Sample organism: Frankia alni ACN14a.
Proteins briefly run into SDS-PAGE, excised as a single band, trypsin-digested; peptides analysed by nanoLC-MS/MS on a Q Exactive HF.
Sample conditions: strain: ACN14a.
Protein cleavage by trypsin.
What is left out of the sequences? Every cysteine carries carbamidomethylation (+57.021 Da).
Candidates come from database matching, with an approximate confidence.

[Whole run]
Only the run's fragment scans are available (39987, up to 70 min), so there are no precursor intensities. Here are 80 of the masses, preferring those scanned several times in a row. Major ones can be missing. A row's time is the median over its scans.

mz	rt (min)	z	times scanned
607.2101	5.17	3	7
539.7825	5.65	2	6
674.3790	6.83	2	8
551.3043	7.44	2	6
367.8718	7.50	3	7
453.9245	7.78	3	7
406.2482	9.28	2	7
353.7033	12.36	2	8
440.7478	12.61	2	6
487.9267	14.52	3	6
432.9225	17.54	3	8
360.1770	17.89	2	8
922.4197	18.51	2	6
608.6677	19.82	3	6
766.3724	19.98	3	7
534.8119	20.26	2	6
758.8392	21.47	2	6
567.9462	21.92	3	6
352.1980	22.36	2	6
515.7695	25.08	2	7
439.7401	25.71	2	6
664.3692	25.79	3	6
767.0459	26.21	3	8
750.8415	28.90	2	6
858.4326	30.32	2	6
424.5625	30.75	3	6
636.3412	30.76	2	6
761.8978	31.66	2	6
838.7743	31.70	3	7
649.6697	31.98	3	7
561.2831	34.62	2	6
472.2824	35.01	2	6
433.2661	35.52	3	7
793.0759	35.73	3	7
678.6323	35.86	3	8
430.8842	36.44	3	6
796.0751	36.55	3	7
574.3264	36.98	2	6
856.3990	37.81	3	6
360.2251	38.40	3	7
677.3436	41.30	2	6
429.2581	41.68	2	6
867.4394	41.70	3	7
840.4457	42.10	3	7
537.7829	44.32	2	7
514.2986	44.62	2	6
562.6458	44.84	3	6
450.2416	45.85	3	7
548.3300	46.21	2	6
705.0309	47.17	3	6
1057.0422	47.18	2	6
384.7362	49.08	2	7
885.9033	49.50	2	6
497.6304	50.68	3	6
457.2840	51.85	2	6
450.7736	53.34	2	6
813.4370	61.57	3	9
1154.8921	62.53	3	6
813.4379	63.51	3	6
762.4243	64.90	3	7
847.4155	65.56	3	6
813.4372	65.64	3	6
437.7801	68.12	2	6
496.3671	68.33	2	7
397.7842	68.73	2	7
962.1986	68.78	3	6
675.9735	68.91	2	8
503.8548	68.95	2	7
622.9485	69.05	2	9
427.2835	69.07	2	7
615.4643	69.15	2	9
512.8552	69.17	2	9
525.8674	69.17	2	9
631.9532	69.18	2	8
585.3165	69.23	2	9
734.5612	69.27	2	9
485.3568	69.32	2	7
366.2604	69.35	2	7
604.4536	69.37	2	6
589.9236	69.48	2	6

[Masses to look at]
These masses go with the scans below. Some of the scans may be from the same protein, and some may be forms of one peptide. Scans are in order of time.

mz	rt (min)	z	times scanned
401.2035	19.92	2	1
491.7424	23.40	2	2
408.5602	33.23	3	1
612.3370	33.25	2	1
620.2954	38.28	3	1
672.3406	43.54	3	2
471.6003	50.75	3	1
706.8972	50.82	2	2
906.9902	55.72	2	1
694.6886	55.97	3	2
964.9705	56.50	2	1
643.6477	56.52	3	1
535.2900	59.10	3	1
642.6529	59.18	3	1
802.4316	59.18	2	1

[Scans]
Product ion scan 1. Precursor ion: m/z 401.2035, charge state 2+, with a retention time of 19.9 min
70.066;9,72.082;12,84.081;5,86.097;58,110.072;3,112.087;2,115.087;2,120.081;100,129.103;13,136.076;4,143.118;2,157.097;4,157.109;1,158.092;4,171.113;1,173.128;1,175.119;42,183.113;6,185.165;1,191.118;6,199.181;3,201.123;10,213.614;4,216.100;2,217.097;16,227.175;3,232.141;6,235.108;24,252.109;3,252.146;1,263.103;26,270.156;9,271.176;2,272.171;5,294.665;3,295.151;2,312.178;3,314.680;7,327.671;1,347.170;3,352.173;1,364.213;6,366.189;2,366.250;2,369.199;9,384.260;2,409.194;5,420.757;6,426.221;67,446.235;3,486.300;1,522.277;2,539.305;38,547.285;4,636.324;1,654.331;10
Putative peptide: FDIGGHR [firm, 99%]
What each peak is: 175.119 [y1] | 312.178 [y2] | 369.199 [y3] | 426.221 [y4] | 213.614 [y4^2+] | 539.305 [y5] | 270.156 [y5^2+] | 654.331 [y6] | 327.671 [y6^2+] | 263.103 [b2] | 157.109 [y1-H2O] | 158.092 [y1-NH3] | 295.151 [y2-NH3] | 352.173 [y3-NH3] | 409.194 [y4-NH3] | 522.277 [y5-NH3] | 636.324 [y6-H2O] | 235.108 [a2] | 143.118 [internal IG-CO] | 171.113 [internal IG] | 252.109 [internal GGH] | 86.097 [Imm-L/I] | 110.072 [Imm-H] | 112.087 [Imm-R-NH3] | 120.081 [Imm-F]

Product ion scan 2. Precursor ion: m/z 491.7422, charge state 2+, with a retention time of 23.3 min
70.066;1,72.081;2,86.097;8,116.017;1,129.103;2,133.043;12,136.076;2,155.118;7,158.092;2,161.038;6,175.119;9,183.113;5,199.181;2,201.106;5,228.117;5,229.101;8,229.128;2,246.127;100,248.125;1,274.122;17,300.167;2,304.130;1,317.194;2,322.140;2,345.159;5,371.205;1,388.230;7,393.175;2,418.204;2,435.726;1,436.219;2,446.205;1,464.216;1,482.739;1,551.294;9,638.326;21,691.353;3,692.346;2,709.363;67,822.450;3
Putative peptide: CIASYAAAR [firm, 99%]
What each peak is: 175.119 [y1] | 317.194 [y3] | 388.230 [y4] | 551.294 [y5] | 638.326 [y6] | 709.363 [y7] | 822.450 [y8] | 274.122 [b2] | 345.159 [b3] | 158.092 [y1-NH3] | 229.128 [y2-NH3] | 300.167 [y3-NH3] | 371.205 [y4-NH3] | 691.353 [y7-H2O] | 133.043 [a1] | 246.127 [a2] | 482.739 [parent-H2O^2+] | 304.130 [internal ASY-H2O] | 322.140 [internal ASY] | 393.175 [internal ASYA] | 86.097 [Imm-L/I] | 136.076 [Imm-Y]

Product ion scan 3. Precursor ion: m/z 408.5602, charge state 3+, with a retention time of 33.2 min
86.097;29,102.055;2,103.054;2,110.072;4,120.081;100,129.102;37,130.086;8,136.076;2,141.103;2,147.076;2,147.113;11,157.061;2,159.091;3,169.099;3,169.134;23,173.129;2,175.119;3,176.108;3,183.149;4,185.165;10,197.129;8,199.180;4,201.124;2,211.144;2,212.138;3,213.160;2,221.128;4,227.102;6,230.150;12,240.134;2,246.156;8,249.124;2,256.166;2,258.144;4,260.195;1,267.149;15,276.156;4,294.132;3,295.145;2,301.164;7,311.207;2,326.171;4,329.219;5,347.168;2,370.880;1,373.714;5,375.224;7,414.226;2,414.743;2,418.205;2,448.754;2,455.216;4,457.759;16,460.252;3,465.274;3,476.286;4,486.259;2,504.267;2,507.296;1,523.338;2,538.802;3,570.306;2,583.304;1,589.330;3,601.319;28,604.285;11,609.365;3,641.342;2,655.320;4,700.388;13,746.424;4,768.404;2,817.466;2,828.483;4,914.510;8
Putative peptide: FFTKVPEVEK [firm, 99%]
What each peak is: 147.113 [y1] | 276.156 [y2] | 375.224 [y3] | 504.267 [y4] | 601.319 [y5] | 301.164 [y5^2+] | 700.388 [y6] | 828.483 [y7] | 414.743 [y7^2+] | 465.274 [y8^2+] | 538.802 [y9^2+] | 295.145 [b2] | 129.102 [y1-H2O] | 130.086 [y1-NH3] | 258.144 [y2-H2O] | 486.259 [y4-H2O] | 583.304 [y5-H2O] | 267.149 [a2] | 169.134 [internal VP-CO] | 197.129 [internal VP] | 212.138 [internal TK-H2O] | 221.128 [internal FT-CO] | 227.102 [internal PE] | 230.150 [internal TK] | 249.124 [internal FT] | 311.207 [internal TKV-H2O] | 326.171 [internal VPE] | 329.219 [internal TKV] | 455.216 [internal PEVE] | 476.286 [internal FTKV] | 102.055 [Imm-E] | 120.081 [Imm-F]

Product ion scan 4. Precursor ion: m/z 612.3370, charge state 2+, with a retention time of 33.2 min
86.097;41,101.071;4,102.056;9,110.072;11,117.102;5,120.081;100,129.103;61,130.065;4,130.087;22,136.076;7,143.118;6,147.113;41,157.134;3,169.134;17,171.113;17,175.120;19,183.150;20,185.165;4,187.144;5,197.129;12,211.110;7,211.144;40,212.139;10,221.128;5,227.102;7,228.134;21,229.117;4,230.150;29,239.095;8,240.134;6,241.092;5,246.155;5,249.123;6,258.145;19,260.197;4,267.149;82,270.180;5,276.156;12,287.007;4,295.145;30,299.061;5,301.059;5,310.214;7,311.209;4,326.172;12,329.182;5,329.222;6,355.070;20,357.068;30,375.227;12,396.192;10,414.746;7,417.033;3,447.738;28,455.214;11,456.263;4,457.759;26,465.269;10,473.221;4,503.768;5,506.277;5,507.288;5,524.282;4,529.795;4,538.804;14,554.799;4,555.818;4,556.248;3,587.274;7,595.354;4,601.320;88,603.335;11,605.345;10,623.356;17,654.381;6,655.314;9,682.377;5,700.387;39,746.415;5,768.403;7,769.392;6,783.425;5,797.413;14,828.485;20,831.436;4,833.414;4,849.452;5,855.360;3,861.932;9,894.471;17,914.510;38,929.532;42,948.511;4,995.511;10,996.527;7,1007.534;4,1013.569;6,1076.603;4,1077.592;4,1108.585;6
The same neutral mass as scan 3, in a different charge state and at about the same time. The peaks in common include that scan's y2, y3, y5, y6, y7, y7^2+, y8^2+ and y9^2+.
Putative peptide: FFTKVPEVEK [firm, 99%]
What each peak is: 147.113 [y1] | 276.156 [y2] | 375.227 [y3] | 601.320 [y5] | 700.387 [y6] | 828.485 [y7] | 414.746 [y7^2+] | 929.532 [y8] | 465.269 [y8^2+] | 1076.603 [y9] | 538.804 [y9^2+] | 295.145 [b2] | 396.192 [b3] | 623.356 [b5] | 849.452 [b7] | 129.103 [y1-H2O] | 130.087 [y1-NH3] | 258.145 [y2-H2O] | 682.377 [y6-H2O] | 456.263 [y8-H2O^2+] | 529.795 [y9-H2O^2+] | 506.277 [b4-H2O] | 605.345 [b5-H2O] | 831.436 [b7-H2O] | 267.149 [a2] | 603.335 [parent-H2O^2+] | 169.134 [internal VP-CO] | 197.129 [internal VP] | 211.110 [internal EV-H2O] | 212.139 [internal TK-H2O] | 221.128 [internal FT-CO] | 227.102 [internal PE] | 229.117 [internal EV] | 230.150 [internal TK] | 249.123 [internal FT] | 311.209 [internal TKV-H2O] | 326.172 [internal VPE] | 329.222 [internal TKV] | 455.214 [internal PEVE] | 102.056 [Imm-E] | 120.081 [Imm-F]

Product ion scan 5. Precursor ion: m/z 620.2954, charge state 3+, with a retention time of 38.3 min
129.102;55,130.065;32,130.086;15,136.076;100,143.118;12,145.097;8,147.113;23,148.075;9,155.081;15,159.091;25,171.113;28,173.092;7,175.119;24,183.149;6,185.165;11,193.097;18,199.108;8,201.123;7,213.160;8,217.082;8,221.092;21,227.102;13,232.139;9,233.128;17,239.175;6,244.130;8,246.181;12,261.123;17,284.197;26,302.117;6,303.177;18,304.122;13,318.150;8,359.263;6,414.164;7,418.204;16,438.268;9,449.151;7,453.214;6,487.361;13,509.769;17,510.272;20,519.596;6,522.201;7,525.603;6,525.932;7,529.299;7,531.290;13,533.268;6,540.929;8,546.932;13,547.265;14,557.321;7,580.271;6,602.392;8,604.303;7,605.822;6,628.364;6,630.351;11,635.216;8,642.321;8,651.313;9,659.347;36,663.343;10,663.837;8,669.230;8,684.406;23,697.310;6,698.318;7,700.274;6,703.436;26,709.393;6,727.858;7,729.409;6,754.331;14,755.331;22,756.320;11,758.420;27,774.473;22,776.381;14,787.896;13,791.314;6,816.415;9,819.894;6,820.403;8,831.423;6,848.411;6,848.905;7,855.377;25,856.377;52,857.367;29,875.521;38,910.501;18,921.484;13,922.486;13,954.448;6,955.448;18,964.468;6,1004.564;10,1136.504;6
Putative peptide: YGPGM[Oxidation]M[Oxidation]WETATDKIVK [firm, 99%]
What each peak is: 147.113 [y1] | 246.181 [y2] | 359.263 [y3] | 487.361 [y4] | 602.392 [y5] | 703.436 [y6] | 774.473 [y7] | 875.521 [y8] | 438.268 [y8^2+] | 1004.564 [y9] | 819.894 [y14^2+] | 546.932 [y14^3+] | 848.411 [y15^2+] | 221.092 [b2] | 318.150 [b3] | 522.201 [b5] | 669.230 [b6] | 129.102 [y1-H2O] | 130.086 [y1-NH3] | 787.896 [y14-CH4SO^2+] | 816.415 [y15-CH4SO^2+] | 791.314 [b7-CH4SO] | 193.097 [a2] | 302.117 [internal PGM[Oxidation]] | 449.151 [internal PGM[Oxidation]M[Oxidation]] | 136.076 [Imm-Y] | 159.091 [Imm-W] | 547.265 [y14^3+ isotope] | 820.403 [y14^2+ isotope]
Likely interfering peptide: YGPYVQLGEGR (2+), giving 175.119 [y1] | 232.139 [y2] | 418.204 [y4] | 531.290 [y5] | 659.347 [y6] | 758.420 [y7] | 921.484 [y8]

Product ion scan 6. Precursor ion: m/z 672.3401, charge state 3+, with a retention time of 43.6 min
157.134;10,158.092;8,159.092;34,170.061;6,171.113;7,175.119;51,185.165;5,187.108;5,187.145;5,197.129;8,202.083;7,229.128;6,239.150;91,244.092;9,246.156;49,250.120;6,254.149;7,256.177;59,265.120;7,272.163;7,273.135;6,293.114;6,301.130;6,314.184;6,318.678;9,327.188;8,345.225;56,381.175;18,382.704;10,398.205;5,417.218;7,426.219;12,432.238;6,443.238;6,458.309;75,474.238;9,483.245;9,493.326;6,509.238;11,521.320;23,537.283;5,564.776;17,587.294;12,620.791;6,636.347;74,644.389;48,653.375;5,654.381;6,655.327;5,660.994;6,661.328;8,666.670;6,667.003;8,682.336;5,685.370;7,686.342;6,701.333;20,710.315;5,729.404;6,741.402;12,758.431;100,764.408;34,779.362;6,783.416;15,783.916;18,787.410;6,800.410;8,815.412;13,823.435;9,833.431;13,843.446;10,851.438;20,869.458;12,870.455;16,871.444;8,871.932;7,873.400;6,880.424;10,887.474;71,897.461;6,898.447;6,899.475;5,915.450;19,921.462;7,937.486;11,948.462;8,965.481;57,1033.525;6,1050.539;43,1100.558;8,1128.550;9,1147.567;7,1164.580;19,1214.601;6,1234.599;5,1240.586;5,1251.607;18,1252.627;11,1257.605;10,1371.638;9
Putative peptide: VRPPADQSNYENWLVAR [firm, 99%]
What each peak is: 175.119 [y1] | 246.156 [y2] | 345.225 [y3] | 458.309 [y4] | 644.389 [y5] | 758.431 [y6] | 887.474 [y7] | 1050.539 [y8] | 1164.580 [y9] | 1251.607 [y10] | 880.424 [y15^2+] | 256.177 [b2] | 521.320 [b5] | 636.347 [b6] | 318.678 [b6^2+] | 764.408 [b7] | 382.704 [b7^2+] | 851.438 [b8] | 426.219 [b8^2+] | 965.481 [b9] | 483.245 [b9^2+] | 1128.550 [b10] | 564.776 [b10^2+] | 1371.638 [b12] | 779.362 [b13^2+] | 158.092 [y1-NH3] | 229.128 [y2-NH3] | 314.184 [y5-NH3^2+] | 741.402 [y6-NH3] | 869.458 [y7-H2O] | 870.455 [y7-NH3] | 239.150 [b2-NH3] | 833.431 [b8-H2O] | 417.218 [b8-H2O^2+] | 948.462 [b9-NH3] | 474.238 [b9-H2O^2+] | 493.326 [a5] | 937.486 [a9] | 666.670 [parent-NH3^3+] | 171.113 [internal VA] | 202.083 [internal SN] | 244.092 [internal DQ] | 265.120 [internal YE-CO] | 273.135 [internal NW-CO] | 293.114 [internal YE] | 301.130 [internal NW] | 381.175 [internal PPAD] | 509.238 [internal PPADQ] | 159.092 [Imm-W] | 667.003 [parent-NH3^3+ isotope]

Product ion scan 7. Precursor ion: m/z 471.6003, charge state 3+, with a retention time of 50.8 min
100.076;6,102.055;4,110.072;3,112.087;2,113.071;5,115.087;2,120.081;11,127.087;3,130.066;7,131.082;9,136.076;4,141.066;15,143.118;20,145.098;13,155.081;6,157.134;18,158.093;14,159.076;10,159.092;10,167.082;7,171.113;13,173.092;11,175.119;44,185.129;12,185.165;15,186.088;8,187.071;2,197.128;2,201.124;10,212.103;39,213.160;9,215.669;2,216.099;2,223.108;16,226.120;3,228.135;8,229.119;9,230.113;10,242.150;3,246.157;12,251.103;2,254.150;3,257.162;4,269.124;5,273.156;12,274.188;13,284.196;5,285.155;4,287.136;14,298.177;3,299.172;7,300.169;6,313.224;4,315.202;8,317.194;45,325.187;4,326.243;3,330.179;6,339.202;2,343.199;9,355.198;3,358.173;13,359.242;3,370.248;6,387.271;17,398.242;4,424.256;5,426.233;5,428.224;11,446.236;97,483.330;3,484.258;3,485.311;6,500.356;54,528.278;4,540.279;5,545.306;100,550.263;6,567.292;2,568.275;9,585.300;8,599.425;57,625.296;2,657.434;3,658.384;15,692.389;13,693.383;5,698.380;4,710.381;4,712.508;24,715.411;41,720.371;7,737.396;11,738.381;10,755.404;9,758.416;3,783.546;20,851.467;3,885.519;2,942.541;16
Putative peptide: ATNALGGLGLVEAAR [firm, 99%]
What each peak is: 175.119 [y1] | 246.157 [y2] | 317.194 [y3] | 446.236 [y4] | 545.306 [y5] | 273.156 [y5^2+] | 658.384 [y6] | 715.411 [y7] | 885.519 [y9] | 942.541 [y10] | 173.092 [b2] | 287.136 [b3] | 358.173 [b4] | 528.278 [b6] | 585.300 [b7] | 698.380 [b8] | 755.404 [b9] | 158.093 [y1-NH3] | 300.169 [y3-NH3] | 428.224 [y4-H2O] | 155.081 [b2-H2O] | 269.124 [b3-H2O] | 567.292 [b7-H2O] | 568.275 [b7-NH3] | 737.396 [b9-H2O] | 738.381 [b9-NH3] | 851.467 [b10-NH3] | 145.098 [a2] | 330.179 [a4] | 143.118 [internal LG-CO] | 157.134 [internal AL-CO] | 171.113 [internal LG] | 185.129 [internal AL] | 185.165 [internal LV-CO] | 186.088 [internal NA] | 201.124 [internal VE-CO] | 213.160 [internal LV] | 216.099 [internal TN] | 228.135 [internal LGG] | 229.119 [internal VE] | 242.150 [internal ALG] | 284.196 [internal LGL] | 285.155 [internal GGLG] | 299.172 [internal NAL] | 102.055 [Imm-E] | 112.087 [Imm-R-NH3]

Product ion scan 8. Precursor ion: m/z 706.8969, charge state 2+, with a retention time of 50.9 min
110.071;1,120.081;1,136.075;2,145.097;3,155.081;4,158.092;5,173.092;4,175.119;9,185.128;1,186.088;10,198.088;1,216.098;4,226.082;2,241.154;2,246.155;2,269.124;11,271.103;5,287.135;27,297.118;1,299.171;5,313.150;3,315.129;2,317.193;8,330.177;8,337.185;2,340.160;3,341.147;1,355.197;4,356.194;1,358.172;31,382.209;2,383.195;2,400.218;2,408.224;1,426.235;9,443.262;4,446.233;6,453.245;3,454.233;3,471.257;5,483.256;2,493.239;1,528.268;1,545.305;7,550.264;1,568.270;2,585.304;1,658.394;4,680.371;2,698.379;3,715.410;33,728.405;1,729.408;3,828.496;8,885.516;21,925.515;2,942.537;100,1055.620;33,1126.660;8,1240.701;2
Same neutral mass as scan 7, at another charge and at about the same time. The peaks in common include scan 7's y2, y3, y4, y5, y6, y7, y9 and y10.
Putative peptide: ATNALGGLGLVEAAR [firm, 99%]
What each peak is: 175.119 [y1] | 246.155 [y2] | 317.193 [y3] | 446.233 [y4] | 545.305 [y5] | 658.394 [y6] | 715.410 [y7] | 828.496 [y8] | 885.516 [y9] | 443.262 [y9^2+] | 942.537 [y10] | 1055.620 [y11] | 1126.660 [y12] | 1240.701 [y13] | 173.092 [b2] | 287.135 [b3] | 358.172 [b4] | 471.257 [b5] | 585.304 [b7] | 698.379 [b8] | 158.092 [y1-NH3] | 925.515 [y10-NH3] | 155.081 [b2-H2O] | 269.124 [b3-H2O] | 340.160 [b4-H2O] | 341.147 [b4-NH3] | 453.245 [b5-H2O] | 454.233 [b5-NH3] | 568.270 [b7-NH3] | 680.371 [b8-H2O] | 145.097 [a2] | 330.177 [a4] | 185.128 [internal AL] | 186.088 [internal NA] | 198.088 [internal TN-H2O] | 216.098 [internal TN] | 299.171 [internal NAL] | 356.194 [internal NALG] | 400.218 [internal TNAL]

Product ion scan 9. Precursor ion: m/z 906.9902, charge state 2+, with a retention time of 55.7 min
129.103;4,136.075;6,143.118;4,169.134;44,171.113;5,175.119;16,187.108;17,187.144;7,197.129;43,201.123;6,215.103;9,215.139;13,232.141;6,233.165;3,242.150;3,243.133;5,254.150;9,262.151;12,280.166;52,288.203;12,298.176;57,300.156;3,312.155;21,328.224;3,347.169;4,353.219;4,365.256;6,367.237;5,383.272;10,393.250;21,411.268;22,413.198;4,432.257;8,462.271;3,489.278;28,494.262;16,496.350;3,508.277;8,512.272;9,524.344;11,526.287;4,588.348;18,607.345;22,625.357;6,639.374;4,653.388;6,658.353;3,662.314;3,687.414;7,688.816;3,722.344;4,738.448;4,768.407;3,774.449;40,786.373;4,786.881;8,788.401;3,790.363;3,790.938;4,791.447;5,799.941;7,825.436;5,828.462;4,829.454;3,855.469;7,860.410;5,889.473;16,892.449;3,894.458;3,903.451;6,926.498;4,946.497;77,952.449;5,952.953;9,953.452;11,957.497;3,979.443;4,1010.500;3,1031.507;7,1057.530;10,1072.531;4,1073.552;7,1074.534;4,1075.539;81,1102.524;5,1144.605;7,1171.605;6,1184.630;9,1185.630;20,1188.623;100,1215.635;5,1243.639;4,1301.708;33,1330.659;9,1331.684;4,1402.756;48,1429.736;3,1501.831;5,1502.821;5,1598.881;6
Putative peptide: DVPVTIIEGDSVVGGISR [firm, 99%]
What each peak is: 175.119 [y1] | 262.151 [y2] | 432.257 [y4] | 489.278 [y5] | 588.348 [y6] | 687.414 [y7] | 774.449 [y8] | 889.473 [y9] | 946.497 [y10] | 1075.539 [y11] | 1188.623 [y12] | 1301.708 [y13] | 1402.756 [y14] | 1501.831 [y15] | 1598.881 [y16] | 799.941 [y16^2+] | 215.103 [b2] | 312.155 [b3] | 512.272 [b5] | 625.357 [b6] | 738.448 [b7] | 1057.530 [y11-H2O] | 1171.605 [y12-NH3] | 790.938 [y16-H2O^2+] | 494.262 [b5-H2O] | 607.345 [b6-H2O] | 187.108 [a2] | 169.134 [internal VP-CO] | 187.144 [internal TI-CO] | 197.129 [internal VP] | 201.123 [internal VT] | 215.139 [internal TI] | 243.133 [internal IE] | 280.166 [internal PVT-H2O] | 298.176 [internal PVT] | 300.156 [internal IEG] | 328.224 [internal TII] | 524.344 [internal PVTII] | 653.388 [internal PVTIIE]
Likely interfering peptide: IGLTVDALQIQSIDDGR (2+), giving 171.113 [b2] | 232.141 [y2] | 347.169 [y3] | 662.314 [y6] | 903.451 [y8] | 1031.507 [y9] | 1144.605 [y10] | 1215.635 [y11] | 1330.659 [y12] | 1429.736 [y13]

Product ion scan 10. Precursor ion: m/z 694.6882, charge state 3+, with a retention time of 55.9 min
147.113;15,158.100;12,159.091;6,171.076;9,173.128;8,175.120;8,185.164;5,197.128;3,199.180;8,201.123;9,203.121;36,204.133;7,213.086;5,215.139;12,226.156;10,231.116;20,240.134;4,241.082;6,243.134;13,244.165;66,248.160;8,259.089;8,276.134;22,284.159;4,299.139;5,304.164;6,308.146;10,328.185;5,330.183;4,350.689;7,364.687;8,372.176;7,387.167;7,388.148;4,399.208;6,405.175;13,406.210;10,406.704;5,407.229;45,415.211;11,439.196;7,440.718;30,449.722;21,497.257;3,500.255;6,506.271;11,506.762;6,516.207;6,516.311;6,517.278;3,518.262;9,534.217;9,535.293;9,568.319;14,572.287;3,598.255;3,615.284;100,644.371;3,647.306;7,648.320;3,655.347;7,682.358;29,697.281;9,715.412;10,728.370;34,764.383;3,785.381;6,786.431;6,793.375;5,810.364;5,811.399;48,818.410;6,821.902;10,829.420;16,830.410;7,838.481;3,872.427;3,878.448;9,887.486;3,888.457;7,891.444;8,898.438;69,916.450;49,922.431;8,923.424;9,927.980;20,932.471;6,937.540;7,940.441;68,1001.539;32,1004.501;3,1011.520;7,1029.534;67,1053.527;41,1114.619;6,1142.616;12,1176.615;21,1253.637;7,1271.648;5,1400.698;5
Putative peptide: RNQTDITSLIEEFQYPK [firm, 99%]
What each peak is: 147.113 [y1] | 244.165 [y2] | 407.229 [y3] | 535.293 [y4] | 682.358 [y5] | 811.399 [y6] | 940.441 [y7] | 1053.527 [y8] | 1253.637 [y10] | 399.208 [b3] | 500.255 [b4] | 615.284 [b5] | 308.146 [b5^2+] | 728.370 [b6] | 364.687 [b6^2+] | 829.420 [b7] | 415.211 [b7^2+] | 916.450 [b8] | 1029.534 [b9] | 1142.616 [b10] | 1271.648 [b11] | 1400.698 [b12] | 226.156 [y2-H2O] | 517.278 [y4-H2O] | 518.262 [y4-NH3] | 922.431 [y7-H2O] | 923.424 [y7-NH3] | 598.255 [b5-NH3] | 299.139 [b5-H2O^2+] | 406.704 [b7-NH3^2+] | 898.438 [b8-H2O] | 449.722 [b8-H2O^2+] | 1011.520 [b9-H2O] | 506.271 [b9-H2O^2+] | 506.762 [b9-NH3^2+] | 888.457 [a8] | 1001.539 [a9] | 1114.619 [a10] | 173.128 [internal SL-CO] | 197.128 [internal IT-H2O] | 201.123 [internal SL] | 215.139 [internal IT] | 243.134 [internal IE] | 276.134 [internal FQ] | 372.176 [internal IEE] | 387.167 [internal EFQ-H2O] | 405.175 [internal EFQ] | 439.196 [internal FQY] | 534.217 [internal EEFQ]
Likely interfering peptide: GVFFGSIVASETTAAQAGAIGK (3+), giving 204.133 [y2] | 304.164 [b3] | 516.311 [y6] | 644.371 [y7] | 715.412 [y8]

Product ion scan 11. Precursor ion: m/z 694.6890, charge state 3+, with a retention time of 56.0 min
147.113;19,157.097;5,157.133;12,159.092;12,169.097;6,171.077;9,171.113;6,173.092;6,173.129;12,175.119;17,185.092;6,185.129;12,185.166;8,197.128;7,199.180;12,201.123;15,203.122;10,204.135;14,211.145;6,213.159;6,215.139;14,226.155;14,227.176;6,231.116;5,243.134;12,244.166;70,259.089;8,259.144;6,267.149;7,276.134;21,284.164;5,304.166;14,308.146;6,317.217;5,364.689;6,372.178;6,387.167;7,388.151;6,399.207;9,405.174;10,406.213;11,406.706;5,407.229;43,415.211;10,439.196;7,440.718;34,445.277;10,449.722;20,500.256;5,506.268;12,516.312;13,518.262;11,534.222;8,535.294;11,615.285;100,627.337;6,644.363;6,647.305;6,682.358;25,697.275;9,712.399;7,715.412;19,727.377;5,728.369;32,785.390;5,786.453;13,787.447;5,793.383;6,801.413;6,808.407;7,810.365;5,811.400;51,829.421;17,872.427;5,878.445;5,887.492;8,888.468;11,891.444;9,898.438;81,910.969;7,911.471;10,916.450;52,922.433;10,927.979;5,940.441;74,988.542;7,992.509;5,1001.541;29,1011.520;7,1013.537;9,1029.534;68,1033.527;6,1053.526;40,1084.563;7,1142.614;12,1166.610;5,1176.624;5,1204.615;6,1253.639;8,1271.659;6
The same precursor as scan 10 and at about the same time. The peaks in common include scan 10's y1, y2, y3, y5, y6, y7, y8 and y10.
Putative peptide: RNQTDITSLIEEFQYPK [firm, 99%]
What each peak is: 147.113 [y1] | 244.166 [y2] | 407.229 [y3] | 682.358 [y5] | 811.400 [y6] | 940.441 [y7] | 1053.526 [y8] | 1166.610 [y9] | 1253.639 [y10] | 399.207 [b3] | 500.256 [b4] | 615.285 [b5] | 308.146 [b5^2+] | 728.369 [b6] | 364.689 [b6^2+] | 829.421 [b7] | 415.211 [b7^2+] | 916.450 [b8] | 1029.534 [b9] | 1142.614 [b10] | 1271.659 [b11] | 226.155 [y2-H2O] | 518.262 [y4-NH3] | 793.383 [y6-H2O] | 922.433 [y7-H2O] | 898.438 [b8-H2O] | 449.722 [b8-H2O^2+] | 1011.520 [b9-H2O] | 506.268 [b9-H2O^2+] | 1001.541 [a9] | 173.129 [internal SL-CO] | 197.128 [internal IT-H2O] | 199.180 [internal LI-CO] | 201.123 [internal SL] | 215.139 [internal IT] | 227.176 [internal LI] | 243.134 [internal IE] | 276.134 [internal FQ] | 372.178 [internal IEE] | 387.167 [internal EFQ-H2O] | 405.174 [internal EFQ] | 439.196 [internal FQY] | 534.222 [internal EEFQ]
Likely interfering peptide: GVFFGSIVASETTAAQAGAIGK (3+), giving 157.097 [b2] | 204.135 [y2] | 304.166 [b3] | 317.217 [y3] | 445.277 [y5] | 516.312 [y6] | 715.412 [y8] | 887.492 [y10] | 988.542 [y11] | 1204.615 [y13]

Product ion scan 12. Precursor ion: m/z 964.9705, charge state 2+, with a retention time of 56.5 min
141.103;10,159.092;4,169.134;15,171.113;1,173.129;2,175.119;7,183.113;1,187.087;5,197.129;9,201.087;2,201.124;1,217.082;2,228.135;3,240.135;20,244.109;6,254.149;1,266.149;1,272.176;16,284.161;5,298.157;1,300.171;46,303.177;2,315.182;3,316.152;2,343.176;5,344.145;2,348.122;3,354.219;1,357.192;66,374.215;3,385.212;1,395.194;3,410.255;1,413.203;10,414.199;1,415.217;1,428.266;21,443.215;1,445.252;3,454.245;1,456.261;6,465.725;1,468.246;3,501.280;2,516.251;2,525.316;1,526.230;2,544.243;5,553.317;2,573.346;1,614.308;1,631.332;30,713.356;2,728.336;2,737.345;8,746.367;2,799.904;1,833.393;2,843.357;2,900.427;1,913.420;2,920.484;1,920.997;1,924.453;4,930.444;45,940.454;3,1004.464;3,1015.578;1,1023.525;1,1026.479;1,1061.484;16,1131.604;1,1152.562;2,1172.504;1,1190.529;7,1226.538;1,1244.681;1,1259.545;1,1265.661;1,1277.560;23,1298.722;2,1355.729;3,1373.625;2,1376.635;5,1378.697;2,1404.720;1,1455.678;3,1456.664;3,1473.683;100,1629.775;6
Putative peptide: LWGVPVSEMPSDWAAQR [firm, 99%]
What each peak is: 175.119 [y1] | 303.177 [y2] | 374.215 [y3] | 445.252 [y4] | 631.332 [y5] | 833.393 [y7] | 930.444 [y8] | 465.725 [y8^2+] | 1061.484 [y9] | 1190.529 [y10] | 1277.560 [y11] | 1376.635 [y12] | 1473.683 [y13] | 737.345 [y13^2+] | 1629.775 [y15] | 300.171 [b2] | 357.192 [b3] | 456.261 [b4] | 553.317 [b5] | 614.308 [y5-NH3] | 913.420 [y8-NH3] | 1259.545 [y11-H2O] | 1455.678 [y13-H2O] | 1456.664 [y13-NH3] | 272.176 [a2] | 428.266 [a4] | 525.316 [a5] | 169.134 [internal VP-CO] | 197.129 [internal VP] | 217.082 [internal SE] | 244.109 [internal WG] | 254.149 [internal GVP] | 266.149 [internal PVS-H2O] | 284.161 [internal PVS] | 316.152 [internal VSE] | 343.176 [internal WGV] | 348.122 [internal SEM] | 413.203 [internal PVSE] | 544.243 [internal PVSEM] | 159.092 [Imm-W]

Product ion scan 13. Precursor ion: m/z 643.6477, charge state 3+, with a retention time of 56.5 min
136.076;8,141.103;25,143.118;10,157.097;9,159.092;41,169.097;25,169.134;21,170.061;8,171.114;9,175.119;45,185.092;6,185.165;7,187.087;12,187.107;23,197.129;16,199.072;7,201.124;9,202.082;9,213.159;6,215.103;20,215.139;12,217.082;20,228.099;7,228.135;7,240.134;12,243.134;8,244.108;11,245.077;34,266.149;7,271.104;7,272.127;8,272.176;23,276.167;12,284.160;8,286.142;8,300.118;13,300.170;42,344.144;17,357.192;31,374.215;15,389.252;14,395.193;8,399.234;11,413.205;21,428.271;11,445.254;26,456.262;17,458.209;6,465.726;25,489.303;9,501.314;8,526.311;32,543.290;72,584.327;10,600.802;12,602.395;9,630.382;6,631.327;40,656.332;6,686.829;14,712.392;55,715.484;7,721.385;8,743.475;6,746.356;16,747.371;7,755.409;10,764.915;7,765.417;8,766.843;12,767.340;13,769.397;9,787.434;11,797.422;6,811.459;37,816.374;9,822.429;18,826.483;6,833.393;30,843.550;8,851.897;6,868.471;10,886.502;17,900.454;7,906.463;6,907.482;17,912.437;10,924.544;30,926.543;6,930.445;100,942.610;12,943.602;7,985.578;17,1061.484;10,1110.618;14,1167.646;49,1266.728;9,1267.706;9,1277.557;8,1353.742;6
Same neutral mass as scan 12, at another charge and at about the same time. The peaks in common include that scan's y3, y4, y5, y7, y8, y8^2+, y9 and y11.
Putative peptide: LWGVPVSEMPSDWAAQR [firm, 99%]
What each peak is: 175.119 [y1] | 374.215 [y3] | 445.254 [y4] | 631.327 [y5] | 746.356 [y6] | 833.393 [y7] | 930.445 [y8] | 465.726 [y8^2+] | 1061.484 [y9] | 1277.557 [y11] | 300.170 [b2] | 357.192 [b3] | 456.262 [b4] | 816.374 [y7-NH3] | 912.437 [y8-H2O] | 272.176 [a2] | 266.149 [internal PVS-H2O] | 284.160 [internal PVS] | 300.118 [internal PSD] | 413.205 [internal PVSE] | 159.092 [Imm-W]

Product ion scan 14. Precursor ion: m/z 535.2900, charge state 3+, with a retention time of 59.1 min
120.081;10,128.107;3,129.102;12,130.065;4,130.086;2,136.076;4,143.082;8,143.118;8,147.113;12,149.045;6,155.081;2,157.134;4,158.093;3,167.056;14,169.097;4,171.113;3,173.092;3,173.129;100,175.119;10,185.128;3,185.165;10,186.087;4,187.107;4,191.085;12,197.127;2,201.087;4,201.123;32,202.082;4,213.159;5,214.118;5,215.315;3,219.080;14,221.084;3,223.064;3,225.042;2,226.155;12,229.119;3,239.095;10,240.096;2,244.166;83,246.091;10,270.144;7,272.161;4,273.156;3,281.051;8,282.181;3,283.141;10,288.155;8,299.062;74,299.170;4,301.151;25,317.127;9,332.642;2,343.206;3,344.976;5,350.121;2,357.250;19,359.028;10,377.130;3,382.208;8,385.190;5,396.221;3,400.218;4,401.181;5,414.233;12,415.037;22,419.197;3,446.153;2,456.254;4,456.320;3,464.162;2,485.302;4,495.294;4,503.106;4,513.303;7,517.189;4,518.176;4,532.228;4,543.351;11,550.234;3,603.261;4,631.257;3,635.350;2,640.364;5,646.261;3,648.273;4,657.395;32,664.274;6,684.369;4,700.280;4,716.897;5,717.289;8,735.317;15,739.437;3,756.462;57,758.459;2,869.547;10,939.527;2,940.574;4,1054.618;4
Putative peptide: SLSMMNAIVNSVLPK [firm, 99%]
What each peak is: 147.113 [y1] | 244.166 [y2] | 357.250 [y3] | 456.320 [y4] | 543.351 [y5] | 657.395 [y6] | 756.462 [y7] | 869.547 [y8] | 940.574 [y9] | 1054.618 [y10] | 201.123 [b2] | 288.155 [b3] | 419.197 [b4] | 550.234 [b5] | 664.274 [b6] | 735.317 [b7] | 129.102 [y1-H2O] | 130.086 [y1-NH3] | 226.155 [y2-H2O] | 640.364 [y6-NH3] | 739.437 [y7-NH3] | 270.144 [b3-H2O] | 401.181 [b4-H2O] | 532.228 [b5-H2O] | 173.129 [a2] | 157.134 [internal AI-CO] | 158.093 [internal NA-CO] | 169.097 [internal SV-H2O] | 185.128 [internal AI] | 185.165 [internal IV-CO] | 186.087 [internal NA] | 187.107 [internal SV] | 191.085 [internal SM-CO] | 202.082 [internal NS] | 213.159 [internal IV] | 214.118 [internal VN] | 219.080 [internal SM] | 246.091 [internal MN] | 283.141 [internal VNS-H2O] | 299.170 [internal NAI] | 301.151 [internal VNS] | 317.127 [internal MNA] | 350.121 [internal SMM] | 377.130 [internal MMN] | 400.218 [internal VNSV] | 414.233 [internal IVNS] | 464.162 [internal SMMN]

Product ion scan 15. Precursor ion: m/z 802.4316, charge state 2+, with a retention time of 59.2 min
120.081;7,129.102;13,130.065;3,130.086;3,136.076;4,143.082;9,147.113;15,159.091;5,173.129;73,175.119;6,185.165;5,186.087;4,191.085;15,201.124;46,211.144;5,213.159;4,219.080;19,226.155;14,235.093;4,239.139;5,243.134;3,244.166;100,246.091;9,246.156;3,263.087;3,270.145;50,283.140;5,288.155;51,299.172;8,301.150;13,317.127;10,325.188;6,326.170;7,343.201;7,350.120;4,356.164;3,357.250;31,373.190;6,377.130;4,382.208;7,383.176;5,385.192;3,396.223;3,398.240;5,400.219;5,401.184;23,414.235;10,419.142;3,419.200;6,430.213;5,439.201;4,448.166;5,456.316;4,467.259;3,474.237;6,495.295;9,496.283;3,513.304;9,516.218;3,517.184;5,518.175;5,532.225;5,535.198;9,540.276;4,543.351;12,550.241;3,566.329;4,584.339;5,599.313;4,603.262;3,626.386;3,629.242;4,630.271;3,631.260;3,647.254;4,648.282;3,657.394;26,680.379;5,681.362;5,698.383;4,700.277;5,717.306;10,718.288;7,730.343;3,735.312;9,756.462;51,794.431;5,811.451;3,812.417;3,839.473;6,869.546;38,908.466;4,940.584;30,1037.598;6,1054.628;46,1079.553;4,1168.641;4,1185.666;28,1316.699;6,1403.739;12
The same neutral mass as scan 14, in a different charge state and at about the same time. The peaks in common include scan 14's y3, y4, y5, y6, y7, y8, y9 and y10.
Putative peptide: SLSMMNAIVNSVLPK [firm, 99%]
What each peak is: 147.113 [y1] | 244.166 [y2] | 357.250 [y3] | 456.316 [y4] | 543.351 [y5] | 657.394 [y6] | 756.462 [y7] | 869.546 [y8] | 940.584 [y9] | 1054.628 [y10] | 1185.666 [y11] | 1316.699 [y12] | 1403.739 [y13] | 201.124 [b2] | 288.155 [b3] | 419.200 [b4] | 550.241 [b5] | 735.312 [b7] | 129.102 [y1-H2O] | 130.086 [y1-NH3] | 226.155 [y2-H2O] | 1037.598 [y10-NH3] | 1168.641 [y11-NH3] | 270.145 [b3-H2O] | 401.184 [b4-H2O] | 532.225 [b5-H2O] | 647.254 [b6-NH3] | 717.306 [b7-H2O] | 718.288 [b7-NH3] | 173.129 [a2] | 185.165 [internal IV-CO] | 186.087 [internal NA] | 191.085 [internal SM-CO] | 211.144 [internal LP] | 213.159 [internal IV] | 219.080 [internal SM] | 235.093 [internal MM-CO] | 246.091 [internal MN] | 263.087 [internal MM] | 283.140 [internal VNS-H2O] | 299.172 [internal NAI] | 301.150 [internal VNS] | 317.127 [internal MNA] | 350.120 [internal SMM] | 377.130 [internal MMN] | 398.240 [internal NAIV] | 400.219 [internal VNSV] | 414.235 [internal IVNS] | 430.213 [internal MNAI] | 448.166 [internal MMNA]

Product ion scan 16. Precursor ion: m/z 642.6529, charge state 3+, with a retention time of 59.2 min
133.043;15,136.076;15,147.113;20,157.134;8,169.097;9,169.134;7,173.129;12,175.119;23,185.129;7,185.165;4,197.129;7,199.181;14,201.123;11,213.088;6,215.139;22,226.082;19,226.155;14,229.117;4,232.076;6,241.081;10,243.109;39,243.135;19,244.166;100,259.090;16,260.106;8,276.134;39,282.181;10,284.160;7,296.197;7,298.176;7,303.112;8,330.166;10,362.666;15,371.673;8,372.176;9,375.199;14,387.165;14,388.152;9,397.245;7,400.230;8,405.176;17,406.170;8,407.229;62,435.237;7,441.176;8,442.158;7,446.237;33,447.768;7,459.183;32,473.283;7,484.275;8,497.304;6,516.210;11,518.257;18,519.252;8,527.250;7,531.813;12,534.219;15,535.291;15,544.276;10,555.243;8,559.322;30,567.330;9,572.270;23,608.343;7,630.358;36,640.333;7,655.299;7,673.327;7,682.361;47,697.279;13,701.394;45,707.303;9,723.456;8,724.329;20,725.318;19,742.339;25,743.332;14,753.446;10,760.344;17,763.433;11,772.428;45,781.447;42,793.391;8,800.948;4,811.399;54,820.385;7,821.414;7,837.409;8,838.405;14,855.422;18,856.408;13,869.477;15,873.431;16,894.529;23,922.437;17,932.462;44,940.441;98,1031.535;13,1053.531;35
Relative to scan 10, the neutral mass is about 156.11 Da lighter. Shared peaks include that scan's y1, y2, y3, y4, y5, y6, y7 and y8. Moved by the same mass: scan 10's b3 to 243.109 (b2 here), b5 to 459.183 (b4 here), b6 to 572.270 (b5 here), b8 to 760.344 (b7 here), b9 to 873.431 (b8 here).
Putative peptide: NQTDITSLIEEFQYPK [firm, 99%]
What each peak is: 147.113 [y1] | 244.166 [y2] | 407.229 [y3] | 535.291 [y4] | 682.361 [y5] | 811.399 [y6] | 940.441 [y7] | 1053.531 [y8] | 243.109 [b2] | 459.183 [b4] | 572.270 [b5] | 760.344 [b7] | 873.431 [b8] | 226.155 [y2-H2O] | 518.257 [y4-NH3] | 793.391 [y6-H2O] | 922.437 [y7-H2O] | 226.082 [b2-NH3] | 441.176 [b4-H2O] | 442.158 [b4-NH3] | 555.243 [b5-NH3] | 655.299 [b6-H2O] | 742.339 [b7-H2O] | 855.422 [b8-H2O] | 856.408 [b8-NH3] | 544.276 [a5] | 173.129 [internal SL-CO] | 197.129 [internal IT-H2O] | 201.123 [internal SL] | 215.139 [internal IT] | 229.117 [internal DI] | 243.135 [internal IE] | 276.134 [internal FQ] | 330.166 [internal TDI] | 372.176 [internal IEE] | 387.165 [internal EFQ-H2O] | 405.176 [internal EFQ] | 534.219 [internal EEFQ] | 136.076 [Imm-Y]

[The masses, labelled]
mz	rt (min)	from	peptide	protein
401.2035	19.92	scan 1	FDIGGHR	Adrenodoxin reductase (Q0RLW0)
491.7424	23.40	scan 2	CIASYAAAR	Adrenodoxin reductase (Q0RLW0)
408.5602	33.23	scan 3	FFTKVPEVEK	Adrenodoxin reductase (Q0RLW0)
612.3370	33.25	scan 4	FFTKVPEVEK	Adrenodoxin reductase (Q0RLW0)
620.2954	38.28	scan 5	YGPGM[Oxidation]M[Oxidation]WETATDKIVK	Adrenodoxin reductase (Q0RLW0)
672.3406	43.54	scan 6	VRPPADQSNYENWLVAR	Adrenodoxin reductase (Q0RLW0)
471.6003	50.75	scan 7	ATNALGGLGLVEAAR	Adrenodoxin reductase (Q0RLW0)
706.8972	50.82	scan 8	ATNALGGLGLVEAAR	Adrenodoxin reductase (Q0RLW0)
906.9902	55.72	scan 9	DVPVTIIEGDSVVGGISR	Adrenodoxin reductase (Q0RLW0)
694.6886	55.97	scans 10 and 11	RNQTDITSLIEEFQYPK	Adrenodoxin reductase (Q0RLW0)
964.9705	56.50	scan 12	LWGVPVSEMPSDWAAQR	Adrenodoxin reductase (Q0RLW0)
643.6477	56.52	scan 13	LWGVPVSEMPSDWAAQR	Adrenodoxin reductase (Q0RLW0)
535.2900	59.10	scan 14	SLSMMNAIVNSVLPK	Adrenodoxin reductase (Q0RLW0)
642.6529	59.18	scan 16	NQTDITSLIEEFQYPK	Adrenodoxin reductase (Q0RLW0)
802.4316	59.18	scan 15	SLSMMNAIVNSVLPK	Adrenodoxin reductase (Q0RLW0)

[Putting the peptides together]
- Scans 1, 2, 3, 4, 5, 6, 7, 8, 9, 10, 11, 12, 13, 14, 15 and 16: 11 peptides of Adrenodoxin reductase (FRAAL2849, Q0RLW0). These scans cover residues 27-44, 53-69, 102-142, 159-175 and 178-225 of its 496 residues.